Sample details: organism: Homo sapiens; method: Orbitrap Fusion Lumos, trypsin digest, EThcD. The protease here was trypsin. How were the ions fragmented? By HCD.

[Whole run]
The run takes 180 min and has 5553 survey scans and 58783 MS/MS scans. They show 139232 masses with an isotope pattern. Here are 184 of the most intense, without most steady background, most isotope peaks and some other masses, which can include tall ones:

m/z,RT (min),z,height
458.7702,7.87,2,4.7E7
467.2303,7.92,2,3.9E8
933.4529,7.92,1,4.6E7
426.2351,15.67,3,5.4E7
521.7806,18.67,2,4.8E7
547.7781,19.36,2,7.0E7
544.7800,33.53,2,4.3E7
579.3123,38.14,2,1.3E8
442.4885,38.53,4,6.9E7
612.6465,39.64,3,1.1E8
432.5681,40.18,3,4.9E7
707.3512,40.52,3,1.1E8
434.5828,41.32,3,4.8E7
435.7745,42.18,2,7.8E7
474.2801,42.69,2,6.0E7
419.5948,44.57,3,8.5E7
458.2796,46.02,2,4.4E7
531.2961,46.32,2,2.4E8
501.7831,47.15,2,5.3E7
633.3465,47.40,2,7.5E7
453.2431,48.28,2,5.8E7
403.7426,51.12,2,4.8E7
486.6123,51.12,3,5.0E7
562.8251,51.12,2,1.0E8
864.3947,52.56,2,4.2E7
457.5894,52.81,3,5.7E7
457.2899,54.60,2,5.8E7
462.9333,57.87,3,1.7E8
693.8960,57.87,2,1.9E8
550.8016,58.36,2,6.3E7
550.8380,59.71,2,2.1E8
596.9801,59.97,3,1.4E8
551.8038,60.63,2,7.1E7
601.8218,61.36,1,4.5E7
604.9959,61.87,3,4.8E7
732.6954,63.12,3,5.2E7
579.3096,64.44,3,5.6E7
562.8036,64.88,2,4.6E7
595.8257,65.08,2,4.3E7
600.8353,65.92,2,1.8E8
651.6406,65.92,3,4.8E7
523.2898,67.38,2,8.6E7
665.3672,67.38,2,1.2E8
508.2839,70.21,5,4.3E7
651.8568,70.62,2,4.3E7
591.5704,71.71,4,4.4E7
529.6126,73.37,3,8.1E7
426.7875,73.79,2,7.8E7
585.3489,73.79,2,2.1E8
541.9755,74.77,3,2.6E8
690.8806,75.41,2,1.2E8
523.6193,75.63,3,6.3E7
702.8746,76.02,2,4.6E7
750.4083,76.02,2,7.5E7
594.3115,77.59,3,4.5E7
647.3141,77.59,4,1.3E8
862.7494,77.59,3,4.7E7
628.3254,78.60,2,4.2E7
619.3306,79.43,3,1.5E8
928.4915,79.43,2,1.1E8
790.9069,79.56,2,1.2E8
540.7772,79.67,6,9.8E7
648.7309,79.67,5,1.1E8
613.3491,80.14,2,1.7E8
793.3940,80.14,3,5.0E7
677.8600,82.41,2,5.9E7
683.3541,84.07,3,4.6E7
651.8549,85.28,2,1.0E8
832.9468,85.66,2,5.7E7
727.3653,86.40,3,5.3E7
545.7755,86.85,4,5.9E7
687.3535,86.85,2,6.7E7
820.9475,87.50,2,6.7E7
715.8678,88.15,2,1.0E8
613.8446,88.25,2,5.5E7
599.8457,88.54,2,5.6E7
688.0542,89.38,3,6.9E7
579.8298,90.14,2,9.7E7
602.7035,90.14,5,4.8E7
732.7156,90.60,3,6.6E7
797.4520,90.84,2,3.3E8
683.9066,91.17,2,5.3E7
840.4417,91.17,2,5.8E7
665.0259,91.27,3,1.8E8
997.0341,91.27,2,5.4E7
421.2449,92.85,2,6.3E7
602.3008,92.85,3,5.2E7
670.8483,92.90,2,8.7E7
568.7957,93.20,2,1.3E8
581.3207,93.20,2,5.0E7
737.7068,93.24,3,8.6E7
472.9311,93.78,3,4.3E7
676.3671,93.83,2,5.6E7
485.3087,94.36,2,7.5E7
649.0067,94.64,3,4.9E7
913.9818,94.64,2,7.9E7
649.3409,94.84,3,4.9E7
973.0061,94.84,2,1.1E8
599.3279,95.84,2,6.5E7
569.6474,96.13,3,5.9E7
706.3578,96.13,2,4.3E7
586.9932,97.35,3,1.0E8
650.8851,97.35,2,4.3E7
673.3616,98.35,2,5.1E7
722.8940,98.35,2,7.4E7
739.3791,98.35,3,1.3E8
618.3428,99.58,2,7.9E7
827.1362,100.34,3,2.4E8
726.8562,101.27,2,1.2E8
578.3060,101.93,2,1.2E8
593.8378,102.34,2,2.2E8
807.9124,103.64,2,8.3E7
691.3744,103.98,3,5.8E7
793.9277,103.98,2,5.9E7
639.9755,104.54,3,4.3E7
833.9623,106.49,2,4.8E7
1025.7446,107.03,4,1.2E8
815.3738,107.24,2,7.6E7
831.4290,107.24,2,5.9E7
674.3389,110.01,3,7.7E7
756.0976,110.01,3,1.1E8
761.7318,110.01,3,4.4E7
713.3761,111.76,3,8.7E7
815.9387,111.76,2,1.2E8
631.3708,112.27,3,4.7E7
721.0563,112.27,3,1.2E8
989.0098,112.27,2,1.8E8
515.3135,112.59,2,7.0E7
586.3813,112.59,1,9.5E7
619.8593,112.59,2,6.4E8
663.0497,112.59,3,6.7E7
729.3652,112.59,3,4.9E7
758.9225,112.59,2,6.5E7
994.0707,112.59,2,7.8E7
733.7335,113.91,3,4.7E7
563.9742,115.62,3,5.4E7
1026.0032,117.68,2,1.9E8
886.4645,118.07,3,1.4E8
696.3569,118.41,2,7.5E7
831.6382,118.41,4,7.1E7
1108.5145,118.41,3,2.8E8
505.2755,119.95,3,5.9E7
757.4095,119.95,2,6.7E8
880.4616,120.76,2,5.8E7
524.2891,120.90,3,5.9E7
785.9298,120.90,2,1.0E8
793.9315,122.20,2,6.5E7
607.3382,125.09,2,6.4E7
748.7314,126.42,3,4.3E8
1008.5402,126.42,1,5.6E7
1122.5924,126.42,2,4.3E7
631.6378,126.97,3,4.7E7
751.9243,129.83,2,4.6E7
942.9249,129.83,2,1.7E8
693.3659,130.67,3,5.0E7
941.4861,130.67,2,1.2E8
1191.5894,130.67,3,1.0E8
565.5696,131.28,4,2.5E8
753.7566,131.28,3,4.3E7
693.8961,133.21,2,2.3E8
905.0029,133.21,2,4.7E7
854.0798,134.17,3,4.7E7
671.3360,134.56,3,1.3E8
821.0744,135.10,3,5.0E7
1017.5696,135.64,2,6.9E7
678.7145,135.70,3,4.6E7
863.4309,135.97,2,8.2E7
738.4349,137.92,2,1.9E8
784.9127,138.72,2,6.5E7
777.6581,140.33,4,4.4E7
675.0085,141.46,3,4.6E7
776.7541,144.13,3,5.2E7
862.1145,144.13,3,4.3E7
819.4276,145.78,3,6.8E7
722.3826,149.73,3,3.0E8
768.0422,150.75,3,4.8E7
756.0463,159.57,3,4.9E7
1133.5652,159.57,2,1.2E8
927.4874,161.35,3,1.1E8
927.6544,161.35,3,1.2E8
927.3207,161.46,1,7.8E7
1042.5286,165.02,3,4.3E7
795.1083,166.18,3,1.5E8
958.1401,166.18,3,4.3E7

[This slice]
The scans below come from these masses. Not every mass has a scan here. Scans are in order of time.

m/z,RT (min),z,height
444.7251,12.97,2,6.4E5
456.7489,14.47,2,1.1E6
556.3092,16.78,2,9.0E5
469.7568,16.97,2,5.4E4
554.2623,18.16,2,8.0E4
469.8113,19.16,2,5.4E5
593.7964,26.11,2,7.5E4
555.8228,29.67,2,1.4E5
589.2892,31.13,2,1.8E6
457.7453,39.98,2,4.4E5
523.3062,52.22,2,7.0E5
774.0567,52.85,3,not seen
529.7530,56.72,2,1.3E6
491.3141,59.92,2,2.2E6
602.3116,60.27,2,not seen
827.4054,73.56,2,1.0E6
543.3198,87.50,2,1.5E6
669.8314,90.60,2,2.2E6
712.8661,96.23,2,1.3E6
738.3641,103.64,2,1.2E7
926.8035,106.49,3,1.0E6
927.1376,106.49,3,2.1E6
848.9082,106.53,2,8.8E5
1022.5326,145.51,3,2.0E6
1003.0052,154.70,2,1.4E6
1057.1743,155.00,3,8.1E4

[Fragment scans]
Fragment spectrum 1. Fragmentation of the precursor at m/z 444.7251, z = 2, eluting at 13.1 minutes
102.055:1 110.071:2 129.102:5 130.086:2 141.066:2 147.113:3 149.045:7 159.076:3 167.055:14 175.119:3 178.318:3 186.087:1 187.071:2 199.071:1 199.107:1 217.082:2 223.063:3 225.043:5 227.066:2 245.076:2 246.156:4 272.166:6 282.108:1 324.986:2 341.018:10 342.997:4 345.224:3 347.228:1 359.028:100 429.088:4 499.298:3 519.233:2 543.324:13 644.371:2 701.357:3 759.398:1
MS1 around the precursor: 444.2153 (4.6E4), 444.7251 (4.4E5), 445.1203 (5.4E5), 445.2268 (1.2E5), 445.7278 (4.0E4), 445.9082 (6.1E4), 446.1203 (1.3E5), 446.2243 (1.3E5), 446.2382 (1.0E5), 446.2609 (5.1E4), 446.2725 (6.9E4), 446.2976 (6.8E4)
Hits:
  EDTPTVAR (high)
Annotated peaks:
- y1, 175.12
- y2, 246.16
- y3, 345.22
- y5, 543.32
- y5^2, 272.17
- y6, 644.37
- y7, 759.40
- b2, 245.08
- b2-H2O, 227.07
- a1, 102.06
- a2, 217.08

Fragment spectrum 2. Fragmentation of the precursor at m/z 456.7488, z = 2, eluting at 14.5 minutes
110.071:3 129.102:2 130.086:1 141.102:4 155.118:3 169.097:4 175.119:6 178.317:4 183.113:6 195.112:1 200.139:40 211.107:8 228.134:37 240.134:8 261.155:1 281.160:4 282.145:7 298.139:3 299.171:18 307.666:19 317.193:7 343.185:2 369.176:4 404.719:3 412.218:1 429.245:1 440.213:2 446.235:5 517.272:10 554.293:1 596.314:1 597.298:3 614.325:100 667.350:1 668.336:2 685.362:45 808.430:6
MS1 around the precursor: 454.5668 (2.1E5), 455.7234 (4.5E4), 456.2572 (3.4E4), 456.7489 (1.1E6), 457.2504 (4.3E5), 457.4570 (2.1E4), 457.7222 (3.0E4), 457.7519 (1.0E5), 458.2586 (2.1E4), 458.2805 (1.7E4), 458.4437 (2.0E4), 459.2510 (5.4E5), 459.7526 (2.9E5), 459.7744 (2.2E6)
Hits:
  NLAPAEAAR (very high)
Annotated peaks:
- y1, 175.12
- y3, 317.19
- y4, 446.24
- y5, 517.27
- y6, 614.33
- y6^2, 307.67
- y7, 685.36
- y7^2, 343.19
- b2, 228.13
- b3, 299.17
- y6-NH3, 597.30
- y7-NH3, 668.34
- b2-NH3, 211.11
- b3-H2O, 281.16
- b3-NH3, 282.15
- a2, 200.14
- internal-AP-CO, 141.10
- internal-AP, 169.10
- internal-APA, 240.13
- internal-PAE, 298.14
- internal-APAE, 369.18
- internal-PAEAA, 440.21

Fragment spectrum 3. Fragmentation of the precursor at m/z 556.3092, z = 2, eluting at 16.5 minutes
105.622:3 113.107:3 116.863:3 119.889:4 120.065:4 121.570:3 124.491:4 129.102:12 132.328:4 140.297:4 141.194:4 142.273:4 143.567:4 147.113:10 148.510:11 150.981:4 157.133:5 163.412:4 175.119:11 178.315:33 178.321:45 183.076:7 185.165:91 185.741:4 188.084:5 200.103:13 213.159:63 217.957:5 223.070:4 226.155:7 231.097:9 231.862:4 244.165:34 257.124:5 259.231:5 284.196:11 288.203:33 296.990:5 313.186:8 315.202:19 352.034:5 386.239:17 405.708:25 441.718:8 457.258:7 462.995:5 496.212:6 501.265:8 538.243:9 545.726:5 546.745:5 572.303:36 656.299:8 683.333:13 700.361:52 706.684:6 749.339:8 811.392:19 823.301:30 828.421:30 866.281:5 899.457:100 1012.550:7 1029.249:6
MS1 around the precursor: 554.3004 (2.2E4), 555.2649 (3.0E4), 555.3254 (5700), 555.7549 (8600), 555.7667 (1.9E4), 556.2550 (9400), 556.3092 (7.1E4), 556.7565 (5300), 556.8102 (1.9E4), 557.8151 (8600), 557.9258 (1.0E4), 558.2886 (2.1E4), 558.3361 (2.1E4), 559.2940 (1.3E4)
Hits:
  VLAQQADAAPK (very high)
Annotated peaks:
- y1, 147.11
- y2, 244.17
- y3, 315.20
- y4, 386.24
- y5, 501.27
- y6, 572.30
- y7, 700.36
- y8, 828.42
- y9, 899.46
- y10, 1012.55
- b2, 213.16
- b3, 284.20
- y1-H2O, 129.10
- y2-H2O, 226.16
- y7-NH3, 683.33
- y8-NH3, 811.39
- y8-H2O^2, 405.71
- y9-NH3^2, 441.72
- a2, 185.17
- internal-AQ, 200.10
- internal-QQ, 257.12
- internal-LAQ, 313.19

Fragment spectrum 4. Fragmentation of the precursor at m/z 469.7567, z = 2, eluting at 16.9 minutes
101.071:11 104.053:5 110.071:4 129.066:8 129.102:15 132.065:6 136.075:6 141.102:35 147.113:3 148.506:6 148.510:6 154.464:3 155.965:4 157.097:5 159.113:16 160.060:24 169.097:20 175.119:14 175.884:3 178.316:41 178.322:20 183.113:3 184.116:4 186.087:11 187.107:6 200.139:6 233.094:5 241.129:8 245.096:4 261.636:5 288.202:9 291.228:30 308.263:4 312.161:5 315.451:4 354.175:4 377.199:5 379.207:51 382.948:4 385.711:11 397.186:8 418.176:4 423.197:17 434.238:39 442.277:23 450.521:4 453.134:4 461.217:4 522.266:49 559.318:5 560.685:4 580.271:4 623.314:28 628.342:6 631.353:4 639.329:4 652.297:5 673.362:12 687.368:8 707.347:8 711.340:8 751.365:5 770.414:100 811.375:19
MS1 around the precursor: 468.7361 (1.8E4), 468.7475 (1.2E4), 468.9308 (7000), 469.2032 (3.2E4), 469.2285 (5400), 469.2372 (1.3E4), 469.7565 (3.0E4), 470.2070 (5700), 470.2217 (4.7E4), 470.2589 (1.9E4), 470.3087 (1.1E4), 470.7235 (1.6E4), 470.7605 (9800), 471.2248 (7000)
Hits:
  APPNAAEIR (low)
  APPNAAELR (low)
Mass alone cannot separate the I and L versions.
Annotated peaks for the leading candidate:
- y1, 175.12
- y2, 288.20
- y5, 559.32
- y6, 673.36
- y7, 770.41
- y7^2, 385.71
- y8^2, 434.24
- b2, 169.10
- b6, 522.27
- y7-NH3^2, 377.20
- a2, 141.10
- internal-PNAA, 354.18
- internal-PPNAAE, 580.27

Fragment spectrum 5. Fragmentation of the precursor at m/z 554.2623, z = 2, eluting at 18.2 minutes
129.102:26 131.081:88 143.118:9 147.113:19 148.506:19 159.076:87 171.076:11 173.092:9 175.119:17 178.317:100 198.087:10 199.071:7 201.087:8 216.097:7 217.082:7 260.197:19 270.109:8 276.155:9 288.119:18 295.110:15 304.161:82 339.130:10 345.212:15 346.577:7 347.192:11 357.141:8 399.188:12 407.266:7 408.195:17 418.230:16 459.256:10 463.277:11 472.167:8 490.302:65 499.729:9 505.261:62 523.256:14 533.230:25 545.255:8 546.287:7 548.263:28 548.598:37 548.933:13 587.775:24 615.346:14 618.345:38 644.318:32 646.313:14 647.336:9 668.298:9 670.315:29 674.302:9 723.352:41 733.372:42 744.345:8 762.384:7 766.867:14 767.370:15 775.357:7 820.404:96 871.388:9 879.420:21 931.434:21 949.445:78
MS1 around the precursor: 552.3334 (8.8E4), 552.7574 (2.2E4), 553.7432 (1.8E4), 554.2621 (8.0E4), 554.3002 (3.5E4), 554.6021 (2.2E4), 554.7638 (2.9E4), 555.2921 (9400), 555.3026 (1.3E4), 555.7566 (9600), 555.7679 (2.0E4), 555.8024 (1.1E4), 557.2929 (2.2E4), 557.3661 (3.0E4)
Hits:
  SAESDISAAEK (very high)
Annotated peaks:
- y1, 147.11
- y2, 276.16
- y3, 347.19
- y4, 418.23
- y5, 505.26
- y6, 618.35
- y7, 733.37
- y8, 820.40
- y9, 949.45
- b2, 159.08
- b3, 288.12
- y1-H2O, 129.10
- y9-H2O, 931.43
- b3-H2O, 270.11
- b4-H2O, 357.14
- b5-H2O, 472.17
- a2, 131.08
- precursor-H2O^2, 545.26
- internal-AE-CO, 173.09
- internal-ES-H2O, 199.07
- internal-AE, 201.09
- internal-ES, 217.08

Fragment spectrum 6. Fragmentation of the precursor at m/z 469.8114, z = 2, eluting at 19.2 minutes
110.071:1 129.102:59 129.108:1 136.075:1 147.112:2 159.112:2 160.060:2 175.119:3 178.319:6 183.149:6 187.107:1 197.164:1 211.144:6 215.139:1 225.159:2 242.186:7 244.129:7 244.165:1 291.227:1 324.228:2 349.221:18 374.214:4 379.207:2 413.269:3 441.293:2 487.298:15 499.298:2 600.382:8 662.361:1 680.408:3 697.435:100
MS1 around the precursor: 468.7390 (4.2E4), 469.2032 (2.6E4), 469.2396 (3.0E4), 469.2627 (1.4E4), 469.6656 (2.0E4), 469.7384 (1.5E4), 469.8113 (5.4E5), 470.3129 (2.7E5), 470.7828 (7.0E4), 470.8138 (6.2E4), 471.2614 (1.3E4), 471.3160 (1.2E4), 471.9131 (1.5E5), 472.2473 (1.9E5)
Hits:
  LKPLLAQR (high)
  LKPLIAQR (very low)
Mass alone cannot separate the I and L versions.
Annotated peaks for the leading candidate:
- y1, 175.12
- y3, 374.21
- y4, 487.30
- y5, 600.38
- y6, 697.44
- y6^2, 349.22
- y7^2, 413.27
- b2, 242.19
- y6-NH3, 680.41
- b2-NH3, 225.16
- internal-PL-CO, 183.15
- internal-PL, 211.14
- internal-PLL, 324.23

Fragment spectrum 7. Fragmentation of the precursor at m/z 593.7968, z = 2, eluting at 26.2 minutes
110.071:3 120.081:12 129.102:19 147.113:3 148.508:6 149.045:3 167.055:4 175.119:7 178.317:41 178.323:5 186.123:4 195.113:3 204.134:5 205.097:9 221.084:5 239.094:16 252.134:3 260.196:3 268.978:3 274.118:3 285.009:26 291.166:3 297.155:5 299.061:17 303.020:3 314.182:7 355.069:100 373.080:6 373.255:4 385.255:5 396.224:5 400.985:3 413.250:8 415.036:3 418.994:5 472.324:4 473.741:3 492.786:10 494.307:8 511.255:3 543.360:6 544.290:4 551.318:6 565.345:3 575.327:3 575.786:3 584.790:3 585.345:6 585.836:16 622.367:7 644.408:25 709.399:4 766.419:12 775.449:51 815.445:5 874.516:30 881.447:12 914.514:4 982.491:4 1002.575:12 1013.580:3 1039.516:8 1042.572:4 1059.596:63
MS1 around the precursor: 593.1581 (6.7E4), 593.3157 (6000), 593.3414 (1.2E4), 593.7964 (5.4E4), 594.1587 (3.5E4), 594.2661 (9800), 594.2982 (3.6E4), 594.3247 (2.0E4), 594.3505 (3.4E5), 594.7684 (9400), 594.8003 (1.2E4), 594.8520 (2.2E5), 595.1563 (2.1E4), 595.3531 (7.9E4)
Hits:
  FGTDGSGAPHLK (high)
Annotated peaks:
- y1, 147.11
- y2, 260.20
- y4, 494.31
- y5, 565.35
- y6, 622.37
- y7, 709.40
- y8, 766.42
- y9, 881.45
- y10, 982.49
- y11, 1039.52
- b2, 205.10
- y1-H2O, 129.10
- y11-H2O^2, 511.26
- precursor-H2O^2, 584.79
- immonium H, 110.07
- immonium F, 120.08
Further peaks fit a co-eluting peptide: KGQVMTAVVVR [z=2] - y1 175.12, b2 186.12, b3 314.18, y3 373.26, b4 413.25, y4 472.32, y5 543.36, b5 544.29, y6 644.41, y7 775.45, b8 815.45, y8 874.52, b9 914.51, y9 1002.58, b10 1013.58, y10 1059.60

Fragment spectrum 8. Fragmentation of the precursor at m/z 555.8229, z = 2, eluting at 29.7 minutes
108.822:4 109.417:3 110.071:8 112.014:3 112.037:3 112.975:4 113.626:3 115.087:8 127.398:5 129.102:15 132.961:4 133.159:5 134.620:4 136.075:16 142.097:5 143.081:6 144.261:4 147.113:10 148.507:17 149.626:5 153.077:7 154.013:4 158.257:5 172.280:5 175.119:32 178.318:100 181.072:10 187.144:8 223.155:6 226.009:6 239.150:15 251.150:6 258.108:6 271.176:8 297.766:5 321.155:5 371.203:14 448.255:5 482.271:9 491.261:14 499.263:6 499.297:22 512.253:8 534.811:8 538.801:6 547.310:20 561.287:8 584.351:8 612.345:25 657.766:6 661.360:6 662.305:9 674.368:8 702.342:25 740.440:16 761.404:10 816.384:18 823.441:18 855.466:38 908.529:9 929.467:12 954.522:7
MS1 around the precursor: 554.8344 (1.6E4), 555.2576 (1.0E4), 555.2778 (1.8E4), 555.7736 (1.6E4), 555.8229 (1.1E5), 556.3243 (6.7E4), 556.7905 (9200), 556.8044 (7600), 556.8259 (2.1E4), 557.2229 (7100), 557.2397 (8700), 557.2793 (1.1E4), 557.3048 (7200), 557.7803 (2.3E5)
Hits:
  VRDQLPNLR (high)
Annotated peaks:
- y1, 175.12
- y4, 499.30
- y6, 740.44
- y7, 855.47
- b3, 371.20
- b4, 499.26
- b5, 612.35
- b7, 823.44
- y2-NH3, 271.18
- y4-NH3, 482.27
- b2-NH3, 239.15
- a5, 584.35
- precursor-NH3^2, 547.31

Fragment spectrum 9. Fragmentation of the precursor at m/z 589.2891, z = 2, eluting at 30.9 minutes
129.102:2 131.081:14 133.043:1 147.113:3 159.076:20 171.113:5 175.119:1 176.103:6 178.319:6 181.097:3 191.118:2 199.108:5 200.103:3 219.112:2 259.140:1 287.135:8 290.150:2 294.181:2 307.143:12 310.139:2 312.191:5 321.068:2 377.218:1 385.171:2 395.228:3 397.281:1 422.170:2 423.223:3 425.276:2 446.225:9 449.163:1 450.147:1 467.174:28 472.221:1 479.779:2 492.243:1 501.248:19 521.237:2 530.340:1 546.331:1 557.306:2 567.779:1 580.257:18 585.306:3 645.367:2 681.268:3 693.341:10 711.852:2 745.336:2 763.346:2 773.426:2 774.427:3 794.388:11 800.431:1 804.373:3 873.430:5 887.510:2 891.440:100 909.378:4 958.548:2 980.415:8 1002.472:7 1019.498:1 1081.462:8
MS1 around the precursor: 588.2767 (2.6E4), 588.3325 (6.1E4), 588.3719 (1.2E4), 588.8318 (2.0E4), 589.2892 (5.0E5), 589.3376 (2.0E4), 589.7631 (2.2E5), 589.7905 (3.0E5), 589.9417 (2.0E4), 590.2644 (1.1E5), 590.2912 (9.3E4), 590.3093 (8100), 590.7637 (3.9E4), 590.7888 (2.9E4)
Hits:
  SAQPTLIC[Carbamidomethyl]C[Carbamidomethyl]K (very high)
Annotated peaks:
- y1, 147.11
- y2, 307.14
- y3, 467.17
- y4, 580.26
- y5, 693.34
- y6, 794.39
- y7, 891.44
- y7^2, 446.23
- y8, 1019.50
- b2, 159.08
- b3, 287.14
- y1-H2O, 129.10
- y3-H2O, 449.16
- y3-NH3, 450.15
- y7-H2O, 873.43
- y8-NH3, 1002.47
- y8-H2O^2, 501.25
- a2, 131.08
- a3, 259.14
- internal-PT-CO, 171.11
- internal-PT-H2O, 181.10
- internal-PT, 199.11
- internal-AQ, 200.10
- internal-PTL-H2O, 294.18
- internal-PTL, 312.19
- internal-C[Carbamidomethyl]C[Carbamidomethyl], 321.07
- internal-PTLI, 425.28
- internal-PTLIC[Carbamidomethyl], 585.31
- internal-PTLIC[Carbamidomethyl]C[Carbamidomethyl], 745.34
- immonium C(cam), 133.04

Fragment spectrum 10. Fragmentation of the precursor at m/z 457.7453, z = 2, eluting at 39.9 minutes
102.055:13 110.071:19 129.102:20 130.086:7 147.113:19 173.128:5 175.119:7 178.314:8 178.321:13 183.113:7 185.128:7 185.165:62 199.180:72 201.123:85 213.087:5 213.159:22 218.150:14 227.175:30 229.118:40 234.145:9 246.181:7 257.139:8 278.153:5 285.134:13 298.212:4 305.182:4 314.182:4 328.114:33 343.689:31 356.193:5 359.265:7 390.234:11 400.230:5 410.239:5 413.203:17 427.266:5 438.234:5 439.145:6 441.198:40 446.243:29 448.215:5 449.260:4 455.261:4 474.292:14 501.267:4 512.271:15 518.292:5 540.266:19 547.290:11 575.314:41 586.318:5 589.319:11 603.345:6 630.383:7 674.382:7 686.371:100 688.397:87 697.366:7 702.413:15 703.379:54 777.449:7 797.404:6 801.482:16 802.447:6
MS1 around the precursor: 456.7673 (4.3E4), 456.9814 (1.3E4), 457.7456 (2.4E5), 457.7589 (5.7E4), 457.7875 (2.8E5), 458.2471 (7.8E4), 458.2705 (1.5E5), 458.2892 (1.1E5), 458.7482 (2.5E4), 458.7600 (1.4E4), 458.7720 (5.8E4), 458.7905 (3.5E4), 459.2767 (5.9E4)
Hits:
  VEPDDLVK (very high)
Annotated peaks:
- y1, 147.11
- y2, 246.18
- y3, 359.27
- y4, 474.29
- y5, 589.32
- y6, 686.37
- y6^2, 343.69
- b2, 229.12
- b4, 441.20
- y1-H2O, 129.10
- y1-NH3, 130.09
- y7-H2O, 797.40
- a2, 201.12
- a4, 413.20
- internal-PDD, 328.11
- internal-PDDLV, 540.27
- immonium E, 102.06

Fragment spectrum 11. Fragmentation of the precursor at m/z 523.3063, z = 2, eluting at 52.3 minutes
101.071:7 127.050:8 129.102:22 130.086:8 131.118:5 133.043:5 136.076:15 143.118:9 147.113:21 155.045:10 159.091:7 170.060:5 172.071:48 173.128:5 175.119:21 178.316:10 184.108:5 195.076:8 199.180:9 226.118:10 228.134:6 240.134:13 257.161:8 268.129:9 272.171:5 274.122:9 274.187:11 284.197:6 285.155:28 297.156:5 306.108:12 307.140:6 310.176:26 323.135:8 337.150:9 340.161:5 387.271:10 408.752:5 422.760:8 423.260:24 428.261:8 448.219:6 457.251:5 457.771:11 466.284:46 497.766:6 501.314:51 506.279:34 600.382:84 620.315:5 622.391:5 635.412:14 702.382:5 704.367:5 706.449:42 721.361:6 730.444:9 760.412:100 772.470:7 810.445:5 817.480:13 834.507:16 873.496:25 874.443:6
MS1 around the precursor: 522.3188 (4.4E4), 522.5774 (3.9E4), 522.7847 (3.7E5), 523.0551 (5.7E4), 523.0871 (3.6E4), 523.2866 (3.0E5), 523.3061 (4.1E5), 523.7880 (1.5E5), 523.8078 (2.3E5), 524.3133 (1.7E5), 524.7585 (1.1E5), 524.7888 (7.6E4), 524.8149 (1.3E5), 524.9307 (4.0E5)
Hits:
  NPQALVLYK (very high)
Annotated peaks:
- y1, 147.11
- y2, 310.18
- y3, 423.26
- y5, 635.41
- y6, 706.45
- y7, 834.51
- y8^2, 466.28
- b3, 340.16
- y1-H2O, 129.10
- y1-NH3, 130.09
- y7-NH3, 817.48
- y8-NH3^2, 457.77
- b2-NH3, 195.08
- b3-NH3, 323.14
- a2, 184.11
- internal-ALV, 284.20
- internal-PQA, 297.16
- internal-PQALVL, 622.39
- immonium Q, 101.07
- immonium Y, 136.08

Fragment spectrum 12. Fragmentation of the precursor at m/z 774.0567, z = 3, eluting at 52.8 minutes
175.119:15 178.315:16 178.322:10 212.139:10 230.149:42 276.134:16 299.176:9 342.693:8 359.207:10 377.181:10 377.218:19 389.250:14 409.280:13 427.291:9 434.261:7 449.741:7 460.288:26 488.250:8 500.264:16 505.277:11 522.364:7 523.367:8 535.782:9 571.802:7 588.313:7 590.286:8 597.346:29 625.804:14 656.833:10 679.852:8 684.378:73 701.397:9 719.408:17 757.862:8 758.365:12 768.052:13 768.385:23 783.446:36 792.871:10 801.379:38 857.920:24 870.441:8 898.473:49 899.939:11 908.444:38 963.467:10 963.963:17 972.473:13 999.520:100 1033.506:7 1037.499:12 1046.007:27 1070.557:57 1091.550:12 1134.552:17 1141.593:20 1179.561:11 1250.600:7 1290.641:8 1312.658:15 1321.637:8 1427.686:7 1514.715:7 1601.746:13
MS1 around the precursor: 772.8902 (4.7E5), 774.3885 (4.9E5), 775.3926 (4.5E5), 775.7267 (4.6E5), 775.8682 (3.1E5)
Hits:
  TKFQTLSSDGNAATDVSHATIR (very high)
Annotated peaks:
- y1, 175.12
- y3, 389.25
- y4, 460.29
- y5, 597.35
- y5^2, 299.18
- y6, 684.38
- y6^2, 342.69
- y7, 783.45
- y8, 898.47
- y8^2, 449.74
- y9, 999.52
- y9^2, 500.26
- y10, 1070.56
- y10^2, 535.78
- y11, 1141.59
- y13, 1312.66
- y13^2, 656.83
- y14, 1427.69
- y15, 1514.72
- y15^2, 757.86
- y16, 1601.75
- y16^2, 801.38
- y17^2, 857.92
- y18^2, 908.44
- y19^2, 972.47
- y20^2, 1046.01
- b2, 230.15
- b3, 377.22
- b4, 505.28
- b6, 719.41
- b11, 1179.56
- b11^2, 590.29
- b12, 1250.60
- b12^2, 625.80
- b13, 1321.64
- y16-NH3^2, 792.87
- y18-NH3^2, 899.94
- y19-H2O^2, 963.47
- y19-NH3^2, 963.96
- y20-NH3^2, 1037.50
- b2-H2O, 212.14
- b3-H2O, 359.21
- b4-NH3, 488.25
- b5-H2O, 588.31
- b6-H2O, 701.40
- precursor-H2O^3, 768.05
- precursor-NH3^3, 768.39
- internal-FQ, 276.13
- internal-FQT, 377.18
- y15^2 13C, 758.37

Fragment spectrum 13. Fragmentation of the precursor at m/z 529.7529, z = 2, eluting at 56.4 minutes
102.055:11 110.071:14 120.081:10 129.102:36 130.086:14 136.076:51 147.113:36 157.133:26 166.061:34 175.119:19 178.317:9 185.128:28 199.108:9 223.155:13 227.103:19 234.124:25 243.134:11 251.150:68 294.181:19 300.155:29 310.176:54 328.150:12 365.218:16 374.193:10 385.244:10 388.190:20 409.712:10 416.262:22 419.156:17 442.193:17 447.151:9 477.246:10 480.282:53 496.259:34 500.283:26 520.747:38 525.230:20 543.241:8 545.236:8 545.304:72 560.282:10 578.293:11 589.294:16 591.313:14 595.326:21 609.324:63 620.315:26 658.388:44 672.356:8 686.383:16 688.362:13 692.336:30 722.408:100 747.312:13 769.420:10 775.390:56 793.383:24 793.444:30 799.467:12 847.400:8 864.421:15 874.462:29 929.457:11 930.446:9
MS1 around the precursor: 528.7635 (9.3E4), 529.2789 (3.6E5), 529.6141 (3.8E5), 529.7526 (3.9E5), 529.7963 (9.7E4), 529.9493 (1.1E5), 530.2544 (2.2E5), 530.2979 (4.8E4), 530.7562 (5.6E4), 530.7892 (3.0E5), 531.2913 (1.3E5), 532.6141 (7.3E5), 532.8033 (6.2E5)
Hits:
  QGDYVMAFK (very high)
Annotated peaks:
- y1, 147.11
- y2, 294.18
- y3, 365.22
- y4, 496.26
- y5, 595.33
- y8, 930.45
- y1-H2O, 129.10
- y1-NH3, 130.09
- b4-NH3, 447.15
- b5-H2O, 545.24
- b7-H2O, 747.31
- precursor-H2O^2, 520.75
- immonium F, 120.08
- immonium Y, 136.08
Further peaks fit a co-eluting peptide: IHPETNTALEGLYK [z=3] - b2 251.15, y2 310.18, b4 477.25, y4 480.28, b5 578.29, y5 609.32, b6 692.34, y6 722.41, b7 793.38, y7 793.44, b8 864.42

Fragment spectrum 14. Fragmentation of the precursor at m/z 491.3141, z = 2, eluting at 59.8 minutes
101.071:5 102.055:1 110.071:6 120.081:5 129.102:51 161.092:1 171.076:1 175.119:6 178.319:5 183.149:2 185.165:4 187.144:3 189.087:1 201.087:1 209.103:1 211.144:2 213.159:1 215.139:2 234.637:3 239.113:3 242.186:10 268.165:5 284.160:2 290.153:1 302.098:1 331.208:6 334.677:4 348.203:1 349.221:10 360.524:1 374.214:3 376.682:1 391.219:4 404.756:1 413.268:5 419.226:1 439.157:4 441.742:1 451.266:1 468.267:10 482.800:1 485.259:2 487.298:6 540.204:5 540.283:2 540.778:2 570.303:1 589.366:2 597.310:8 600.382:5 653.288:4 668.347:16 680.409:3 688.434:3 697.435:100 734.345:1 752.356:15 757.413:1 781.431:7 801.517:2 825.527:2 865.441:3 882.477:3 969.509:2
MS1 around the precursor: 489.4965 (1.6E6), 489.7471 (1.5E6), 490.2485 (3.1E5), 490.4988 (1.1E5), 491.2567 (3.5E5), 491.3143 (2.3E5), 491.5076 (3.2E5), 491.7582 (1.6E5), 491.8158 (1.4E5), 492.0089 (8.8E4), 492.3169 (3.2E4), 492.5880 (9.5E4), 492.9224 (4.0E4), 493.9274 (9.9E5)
Compared with scan 6, this peptide measures about 43.01 Da heavier. The peaks in common include that scan's y1, y3, y4, y5, y6, y6^2 and y7^2.
Hits:
  [Carbamyl]-LKPLLAQR (high)
Annotated peaks:
- y1, 175.12
- y3, 374.21
- y4, 487.30
- y5, 600.38
- y6, 697.44
- y6^2, 349.22
- y7, 825.53
- y7^2, 413.27
- y6-NH3, 680.41
- y7-NH3^2, 404.76
- b2-NH3, 268.17
- a1, 129.10
- precursor-NH3^2, 482.80
- internal-PL-CO, 183.15
- internal-PL, 211.14
- immonium Q, 101.07

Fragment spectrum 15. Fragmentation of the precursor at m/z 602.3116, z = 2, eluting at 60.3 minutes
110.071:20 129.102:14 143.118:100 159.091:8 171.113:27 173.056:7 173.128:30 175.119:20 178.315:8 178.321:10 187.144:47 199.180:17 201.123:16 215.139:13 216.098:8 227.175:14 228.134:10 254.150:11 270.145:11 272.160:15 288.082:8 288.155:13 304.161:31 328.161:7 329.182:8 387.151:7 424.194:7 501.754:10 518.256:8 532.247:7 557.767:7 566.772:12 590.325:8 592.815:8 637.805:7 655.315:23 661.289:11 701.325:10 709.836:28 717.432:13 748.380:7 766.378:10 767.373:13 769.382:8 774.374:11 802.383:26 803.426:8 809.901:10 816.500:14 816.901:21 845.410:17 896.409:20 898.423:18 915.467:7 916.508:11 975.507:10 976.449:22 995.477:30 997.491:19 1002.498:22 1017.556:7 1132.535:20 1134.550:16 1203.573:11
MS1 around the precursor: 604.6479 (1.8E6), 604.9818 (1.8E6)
Hits:
  SLSLFHVDER with an M+1 precursor (very high)
Annotated peaks:
- y1, 175.12
- y2, 304.16
- y4, 518.26
- y5, 655.32
- y5^2, 328.16
- y6, 802.38
- y7, 915.47
- y8, 1002.50
- y8^2, 501.75
- b2, 201.12
- b3, 288.16
- b3-H2O, 270.15
- a2, 173.13
- immonium H, 110.07

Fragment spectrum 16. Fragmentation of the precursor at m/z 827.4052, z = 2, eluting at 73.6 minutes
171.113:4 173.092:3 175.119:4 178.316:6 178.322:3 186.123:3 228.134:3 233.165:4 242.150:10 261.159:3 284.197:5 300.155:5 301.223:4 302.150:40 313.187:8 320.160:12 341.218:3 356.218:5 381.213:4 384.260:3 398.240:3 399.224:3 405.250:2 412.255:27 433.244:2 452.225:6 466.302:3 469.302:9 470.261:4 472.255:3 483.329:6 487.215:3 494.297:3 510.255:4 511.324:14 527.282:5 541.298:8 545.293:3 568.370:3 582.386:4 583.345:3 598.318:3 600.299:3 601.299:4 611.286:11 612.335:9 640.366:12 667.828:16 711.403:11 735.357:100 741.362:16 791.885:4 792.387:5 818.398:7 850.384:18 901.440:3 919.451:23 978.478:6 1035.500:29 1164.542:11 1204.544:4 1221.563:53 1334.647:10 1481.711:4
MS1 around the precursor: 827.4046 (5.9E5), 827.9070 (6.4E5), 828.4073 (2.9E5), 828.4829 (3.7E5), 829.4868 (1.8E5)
Hits:
  ATFLGEGKDPWGGYR (very high)
Annotated peaks:
- y1, 175.12
- y4, 452.23
- y6, 735.36
- y7, 850.38
- y8, 978.48
- y9, 1035.50
- y10, 1164.54
- y11, 1221.56
- y11^2, 611.29
- y12, 1334.65
- y12^2, 667.83
- y13, 1481.71
- y13^2, 741.36
- y14^2, 791.89
- b2, 173.09
- b3, 320.16
- b4, 433.24
- b9, 919.45
- y11-NH3, 1204.54
- b3-H2O, 302.15
- b5-H2O, 472.26
- b6-H2O, 601.30
- b9-H2O, 901.44
- a4, 405.25
- precursor-H2O^2, 818.40
- internal-LG, 171.11
- internal-GK, 186.12
- internal-FL-CO, 233.17
- internal-FL, 261.16
- internal-LGE, 300.16
- y14^2 13C, 792.39

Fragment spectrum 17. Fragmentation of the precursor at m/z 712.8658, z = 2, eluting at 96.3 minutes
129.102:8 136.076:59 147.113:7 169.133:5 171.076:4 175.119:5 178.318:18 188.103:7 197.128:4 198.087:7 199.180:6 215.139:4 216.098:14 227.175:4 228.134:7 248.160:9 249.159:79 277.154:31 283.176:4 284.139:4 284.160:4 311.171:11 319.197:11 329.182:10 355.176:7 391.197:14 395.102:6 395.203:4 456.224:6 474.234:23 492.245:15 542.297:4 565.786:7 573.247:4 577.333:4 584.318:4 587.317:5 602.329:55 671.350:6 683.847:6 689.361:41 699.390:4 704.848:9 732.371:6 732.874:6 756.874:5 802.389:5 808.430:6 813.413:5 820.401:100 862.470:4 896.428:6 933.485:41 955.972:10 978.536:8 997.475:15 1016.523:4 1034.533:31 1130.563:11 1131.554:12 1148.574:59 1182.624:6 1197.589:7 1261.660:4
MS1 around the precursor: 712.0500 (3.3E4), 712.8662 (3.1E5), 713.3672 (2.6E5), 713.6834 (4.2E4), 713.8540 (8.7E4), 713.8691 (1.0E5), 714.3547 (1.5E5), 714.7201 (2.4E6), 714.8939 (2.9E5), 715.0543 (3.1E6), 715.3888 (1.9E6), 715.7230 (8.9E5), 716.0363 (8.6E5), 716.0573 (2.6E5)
Hits:
  YLNTIMSPWATK (very high)
Annotated peaks:
- y1, 147.11
- y2, 248.16
- y3, 319.20
- y5, 602.33
- y6, 689.36
- y7, 820.40
- y8, 933.49
- y9, 1034.53
- y10, 1148.57
- y11, 1261.66
- b2, 277.15
- b3, 391.20
- b4, 492.25
- y1-H2O, 129.10
- y5-H2O, 584.32
- y6-H2O, 671.35
- y7-H2O, 802.39
- y9-H2O, 1016.52
- y10-H2O, 1130.56
- y10-NH3, 1131.55
- y10-H2O^2, 565.79
- b4-H2O, 474.23
- b5-H2O, 587.32
- a2, 249.16
- internal-NT-CO, 188.10
- internal-TI-H2O, 197.13
- internal-NT-H2O, 198.09
- internal-TI, 215.14
- internal-NT, 216.10
- internal-LN, 228.13
- internal-PW, 284.14
- internal-LNT-H2O, 311.17
- internal-LNT, 329.18
- internal-PWA, 355.18
- internal-PWAT, 456.22
- immonium Y, 136.08

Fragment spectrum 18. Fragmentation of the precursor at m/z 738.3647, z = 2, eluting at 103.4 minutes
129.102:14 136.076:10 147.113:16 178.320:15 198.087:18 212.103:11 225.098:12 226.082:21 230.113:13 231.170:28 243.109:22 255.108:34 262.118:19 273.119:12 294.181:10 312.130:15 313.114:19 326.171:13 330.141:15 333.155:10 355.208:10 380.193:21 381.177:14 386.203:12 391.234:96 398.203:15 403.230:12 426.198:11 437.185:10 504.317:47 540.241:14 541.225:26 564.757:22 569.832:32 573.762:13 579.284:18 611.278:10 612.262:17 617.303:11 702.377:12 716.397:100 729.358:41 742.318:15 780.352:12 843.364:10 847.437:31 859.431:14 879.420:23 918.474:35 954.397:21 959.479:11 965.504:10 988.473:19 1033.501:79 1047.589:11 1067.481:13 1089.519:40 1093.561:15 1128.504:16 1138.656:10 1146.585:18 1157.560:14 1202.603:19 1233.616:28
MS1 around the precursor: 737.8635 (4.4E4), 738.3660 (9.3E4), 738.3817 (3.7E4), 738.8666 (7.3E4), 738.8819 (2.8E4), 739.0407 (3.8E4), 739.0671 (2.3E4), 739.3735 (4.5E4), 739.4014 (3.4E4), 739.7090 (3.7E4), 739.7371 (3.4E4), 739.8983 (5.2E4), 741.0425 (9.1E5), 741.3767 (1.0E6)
Hits:
  QNSIDAMPDLPFK (very high)
Annotated peaks:
- y1, 147.11
- y2, 294.18
- y3, 391.23
- y4, 504.32
- y6, 716.40
- y7, 847.44
- y8, 918.47
- y9, 1033.50
- y10, 1146.59
- y11, 1233.62
- b2, 243.11
- b3, 330.14
- y1-H2O, 129.10
- b2-H2O, 225.10
- b2-NH3, 226.08
- b3-H2O, 312.13
- b3-NH3, 313.11
- b4-NH3, 426.20
- b5-H2O, 540.24
- b5-NH3, 541.23
- b6-H2O, 611.28
- b6-NH3, 612.26
- b7-H2O, 742.32
- b9-H2O, 954.40
- b10-H2O, 1067.48
- precursor-H2O^2, 729.36
- internal-PDL, 326.17

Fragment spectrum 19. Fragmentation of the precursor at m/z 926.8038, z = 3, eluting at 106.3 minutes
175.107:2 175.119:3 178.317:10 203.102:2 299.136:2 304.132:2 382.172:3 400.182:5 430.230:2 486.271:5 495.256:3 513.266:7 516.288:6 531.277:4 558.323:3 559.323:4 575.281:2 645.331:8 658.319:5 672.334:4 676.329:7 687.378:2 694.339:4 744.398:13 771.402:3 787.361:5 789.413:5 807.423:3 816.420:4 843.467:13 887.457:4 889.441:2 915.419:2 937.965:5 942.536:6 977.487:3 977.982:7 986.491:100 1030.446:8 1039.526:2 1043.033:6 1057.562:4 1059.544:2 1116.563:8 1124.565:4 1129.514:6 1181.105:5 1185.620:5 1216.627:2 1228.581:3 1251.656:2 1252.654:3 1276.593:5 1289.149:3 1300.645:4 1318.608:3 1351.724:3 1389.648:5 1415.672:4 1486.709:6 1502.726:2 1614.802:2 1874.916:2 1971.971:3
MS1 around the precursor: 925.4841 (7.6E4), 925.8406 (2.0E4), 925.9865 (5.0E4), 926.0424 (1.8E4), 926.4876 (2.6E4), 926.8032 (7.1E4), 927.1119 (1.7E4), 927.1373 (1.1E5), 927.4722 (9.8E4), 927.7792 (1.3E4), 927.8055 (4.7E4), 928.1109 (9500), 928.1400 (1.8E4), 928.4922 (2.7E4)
Hits:
  TTGSALYIPPYKADDQDVVVELNNR (very high)
Annotated peaks:
- y1, 175.12
- y4, 516.29
- y5, 645.33
- y6, 744.40
- y7, 843.47
- y8, 942.54
- y9, 1057.56
- y10, 1185.62
- y11, 1300.65
- y12, 1415.67
- y13, 1486.71
- y14, 1614.80
- y15^2, 889.44
- y16, 1874.92
- y16^2, 937.97
- y17, 1971.97
- y17^2, 986.49
- y18^2, 1043.03
- y19^2, 1124.57
- y20^2, 1181.11
- y21^2, 1216.63
- b2, 203.10
- b6, 531.28
- b7, 694.34
- b8, 807.42
- y17-H2O^2, 977.49
- y17-NH3^2, 977.98
- b5-H2O, 400.18
- b6-H2O, 513.27
- b7-H2O, 676.33
- b8-H2O, 789.41
- a2, 175.11
- internal-PPYK, 486.27
- internal-PYKAD, 575.28
- internal-PPYKAD, 672.33

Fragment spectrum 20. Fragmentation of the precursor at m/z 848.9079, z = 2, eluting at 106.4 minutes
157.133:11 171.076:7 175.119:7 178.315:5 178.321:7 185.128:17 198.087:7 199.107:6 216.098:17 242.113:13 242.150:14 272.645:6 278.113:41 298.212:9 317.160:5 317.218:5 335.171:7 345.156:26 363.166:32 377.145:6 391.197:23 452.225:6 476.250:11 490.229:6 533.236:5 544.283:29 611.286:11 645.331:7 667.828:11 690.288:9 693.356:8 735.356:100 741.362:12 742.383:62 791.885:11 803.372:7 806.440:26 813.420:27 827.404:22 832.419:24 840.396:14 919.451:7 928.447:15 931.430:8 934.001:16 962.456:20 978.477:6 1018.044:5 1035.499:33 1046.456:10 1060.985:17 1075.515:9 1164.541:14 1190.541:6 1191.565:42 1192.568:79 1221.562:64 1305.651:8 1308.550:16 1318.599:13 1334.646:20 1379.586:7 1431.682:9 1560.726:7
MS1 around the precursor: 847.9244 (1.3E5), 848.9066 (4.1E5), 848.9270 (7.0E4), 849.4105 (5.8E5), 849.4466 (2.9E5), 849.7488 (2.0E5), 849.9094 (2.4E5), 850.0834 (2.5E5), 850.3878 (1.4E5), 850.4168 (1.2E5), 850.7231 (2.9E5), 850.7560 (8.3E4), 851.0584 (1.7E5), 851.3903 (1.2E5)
Against scan 16, this peptide measures about 43.01 Da heavier. Shared peaks include that scan's y9, y10, y11, y11^2, y12, y12^2, y13^2 and y14^2. Moved by the same mass: scan 16's b2 to 216.10, b3 to 363.17, b4 to 476.25, b9 to 962.46.
Hits:
  [Carbamyl]-ATFLGEGKDPWGGYR (moderate)
Annotated peaks:
- y1, 175.12
- y4, 452.23
- y6, 735.36
- y8, 978.48
- y9, 1035.50
- y10, 1164.54
- y11, 1221.56
- y11^2, 611.29
- y12, 1334.65
- y12^2, 667.83
- y13^2, 741.36
- y14^2, 791.89
- b2, 216.10
- b3, 363.17
- b4, 476.25
- b9, 962.46
- b2-H2O, 198.09
- b3-H2O, 345.16
- a3, 335.17
- precursor-NH3^2, 840.40
- internal-GGY, 278.11

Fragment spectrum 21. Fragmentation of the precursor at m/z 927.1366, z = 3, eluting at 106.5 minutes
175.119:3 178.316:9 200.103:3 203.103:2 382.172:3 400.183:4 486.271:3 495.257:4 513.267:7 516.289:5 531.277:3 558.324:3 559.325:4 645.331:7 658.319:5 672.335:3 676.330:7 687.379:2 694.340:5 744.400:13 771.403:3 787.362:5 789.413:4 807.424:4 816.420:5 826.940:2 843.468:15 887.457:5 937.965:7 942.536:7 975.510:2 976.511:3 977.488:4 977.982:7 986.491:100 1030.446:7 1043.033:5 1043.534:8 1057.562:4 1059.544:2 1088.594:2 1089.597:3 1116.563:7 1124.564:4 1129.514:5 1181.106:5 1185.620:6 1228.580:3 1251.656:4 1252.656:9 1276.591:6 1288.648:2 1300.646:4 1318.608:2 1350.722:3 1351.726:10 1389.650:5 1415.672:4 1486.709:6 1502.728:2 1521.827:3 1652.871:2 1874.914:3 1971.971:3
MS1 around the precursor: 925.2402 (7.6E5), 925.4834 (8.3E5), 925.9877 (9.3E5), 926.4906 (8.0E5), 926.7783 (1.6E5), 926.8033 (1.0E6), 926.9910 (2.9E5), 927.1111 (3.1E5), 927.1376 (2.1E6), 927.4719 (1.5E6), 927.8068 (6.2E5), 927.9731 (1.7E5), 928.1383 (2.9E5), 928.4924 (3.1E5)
Hits:
  TTGSALYIPPYKADDQDVVVELNNR with an M+1 precursor (very high)
Annotated peaks:
- y1, 175.12
- y4, 516.29
- y5, 645.33
- y6, 744.40
- y7, 843.47
- y8, 942.54
- y9, 1057.56
- y10, 1185.62
- y11, 1300.65
- y12, 1415.67
- y13, 1486.71
- y16, 1874.91
- y16^2, 937.97
- y17, 1971.97
- y17^2, 986.49
- y18^2, 1043.03
- y19^2, 1124.56
- y20^2, 1181.11
- y23^2, 1288.65
- b2, 203.10
- b6, 531.28
- b7, 694.34
- b8, 807.42
- y17-H2O^2, 977.49
- y17-NH3^2, 977.98
- b5-H2O, 400.18
- b6-H2O, 513.27
- b7-H2O, 676.33
- b8-H2O, 789.41
- internal-PPYK, 486.27
- internal-PPYKAD, 672.34
- y18^2 13C, 1043.53

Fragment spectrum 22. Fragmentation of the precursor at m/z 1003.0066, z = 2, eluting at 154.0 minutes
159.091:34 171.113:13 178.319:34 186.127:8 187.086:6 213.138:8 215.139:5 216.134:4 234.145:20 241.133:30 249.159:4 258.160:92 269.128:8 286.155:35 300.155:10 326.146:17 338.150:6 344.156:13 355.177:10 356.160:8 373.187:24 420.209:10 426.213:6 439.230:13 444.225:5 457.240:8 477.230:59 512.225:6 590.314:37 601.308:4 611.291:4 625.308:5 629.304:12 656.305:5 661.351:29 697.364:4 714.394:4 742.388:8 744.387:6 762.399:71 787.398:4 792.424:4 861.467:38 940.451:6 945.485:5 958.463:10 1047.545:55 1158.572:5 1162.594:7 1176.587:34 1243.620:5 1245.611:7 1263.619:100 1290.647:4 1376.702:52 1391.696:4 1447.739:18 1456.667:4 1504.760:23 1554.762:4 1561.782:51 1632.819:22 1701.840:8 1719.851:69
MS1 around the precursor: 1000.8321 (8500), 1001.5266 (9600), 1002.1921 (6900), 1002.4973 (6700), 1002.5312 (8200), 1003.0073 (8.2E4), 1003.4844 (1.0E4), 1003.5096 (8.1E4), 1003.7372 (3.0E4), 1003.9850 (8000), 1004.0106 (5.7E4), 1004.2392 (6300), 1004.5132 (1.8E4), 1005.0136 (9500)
Hits:
  WVSAGGALSEWVTALGGESK (very high)
Annotated peaks:
- y2, 234.15
- y4, 420.21
- y5, 477.23
- y6, 590.31
- y7, 661.35
- y8, 762.40
- y9, 861.47
- y10, 1047.55
- y11, 1176.59
- y12, 1263.62
- y13, 1376.70
- y14, 1447.74
- y15, 1504.76
- y16, 1561.78
- y17, 1632.82
- y18, 1719.85
- b2, 286.16
- b3, 373.19
- b4, 444.23
- b7, 629.30
- b8, 742.39
- b10, 958.46
- b12, 1243.62
- y2-H2O, 216.13
- y8-H2O, 744.39
- y11-H2O, 1158.57
- y12-H2O, 1245.61
- y18-H2O, 1701.84
- b3-H2O, 355.18
- b4-H2O, 426.21
- b7-H2O, 611.29
- b10-H2O, 940.45
- a2, 258.16
- a7, 601.31
- a8, 714.39
- internal-LG, 171.11
- immonium W, 159.09

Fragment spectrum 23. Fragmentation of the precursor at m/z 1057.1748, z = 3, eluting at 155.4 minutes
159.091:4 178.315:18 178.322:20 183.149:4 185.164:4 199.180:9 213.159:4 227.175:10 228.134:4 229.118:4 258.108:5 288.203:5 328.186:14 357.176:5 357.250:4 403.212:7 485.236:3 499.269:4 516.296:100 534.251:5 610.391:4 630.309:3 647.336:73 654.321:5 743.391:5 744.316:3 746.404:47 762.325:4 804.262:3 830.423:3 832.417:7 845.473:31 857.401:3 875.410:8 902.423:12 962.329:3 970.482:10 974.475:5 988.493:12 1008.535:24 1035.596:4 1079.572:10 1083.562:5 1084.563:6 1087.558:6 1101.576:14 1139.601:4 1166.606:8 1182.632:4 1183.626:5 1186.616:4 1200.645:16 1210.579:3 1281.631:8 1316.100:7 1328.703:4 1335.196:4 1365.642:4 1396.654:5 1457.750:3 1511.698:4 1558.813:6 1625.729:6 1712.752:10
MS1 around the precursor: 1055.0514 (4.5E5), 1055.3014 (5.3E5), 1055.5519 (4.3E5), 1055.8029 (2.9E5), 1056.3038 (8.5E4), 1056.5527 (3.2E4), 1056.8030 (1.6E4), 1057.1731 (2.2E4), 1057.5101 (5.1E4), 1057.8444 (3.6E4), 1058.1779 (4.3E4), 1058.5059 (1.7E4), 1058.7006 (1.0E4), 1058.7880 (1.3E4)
Hits:
  LILSDSNSSALVQESDNDDSAYVVMPMRL (very high)
Annotated peaks:
- y2, 288.20
- y4, 516.30
- y5, 647.34
- y6, 746.40
- y7, 845.47
- y8, 1008.54
- y9, 1079.57
- y10, 1166.61
- y11, 1281.63
- y12, 1396.65
- y14, 1625.73
- y15, 1712.75
- b2, 227.18
- b7, 743.39
- b8, 830.42
- b10, 988.49
- b11, 1101.58
- b12, 1200.65
- b13, 1328.70
- b14, 1457.75
- y4-NH3, 499.27
- y5-NH3, 630.31
- b10-H2O, 970.48
- b11-H2O, 1083.56
- b12-H2O, 1182.63
- b12-NH3, 1183.63
- a2, 199.18
- internal-LV-CO, 185.16
- internal-LV, 213.16
- internal-VQ, 228.13
- internal-QE, 258.11
- internal-VQE, 357.18
- b11-H2O 13C, 1084.56

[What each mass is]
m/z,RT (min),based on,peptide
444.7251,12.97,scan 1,EDTPTVAR
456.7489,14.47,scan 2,NLAPAEAAR
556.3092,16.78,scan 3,VLAQQADAAPK
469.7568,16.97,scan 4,APPNAAEIR (I or L uncertain)
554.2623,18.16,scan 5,SAESDISAAEK
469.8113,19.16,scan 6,LKPLLAQR
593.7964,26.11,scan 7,FGTDGSGAPHLK
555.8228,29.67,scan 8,VRDQLPNLR
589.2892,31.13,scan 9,SAQPTLIC[Carbamidomethyl]C[Carbamidomethyl]K
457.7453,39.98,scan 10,VEPDDLVK
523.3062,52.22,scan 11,NPQALVLYK
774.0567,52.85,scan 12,TKFQTLSSDGNAATDVSHATIR
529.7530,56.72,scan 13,QGDYVMAFK
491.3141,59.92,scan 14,[Carbamyl]-LKPLLAQR
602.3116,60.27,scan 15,SLSLFHVDER with an M+1 precursor
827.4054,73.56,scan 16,ATFLGEGKDPWGGYR
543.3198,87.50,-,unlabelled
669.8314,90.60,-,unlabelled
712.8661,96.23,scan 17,YLNTIMSPWATK
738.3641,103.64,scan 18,QNSIDAMPDLPFK
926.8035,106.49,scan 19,TTGSALYIPPYKADDQDVVVELNNR
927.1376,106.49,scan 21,TTGSALYIPPYKADDQDVVVELNNR with an M+1 precursor
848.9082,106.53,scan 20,[Carbamyl]-ATFLGEGKDPWGGYR (uncertain)
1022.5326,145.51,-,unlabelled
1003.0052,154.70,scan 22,WVSAGGALSEWVTALGGESK
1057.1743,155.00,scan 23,LILSDSNSSALVQESDNDDSAYVVMPMRL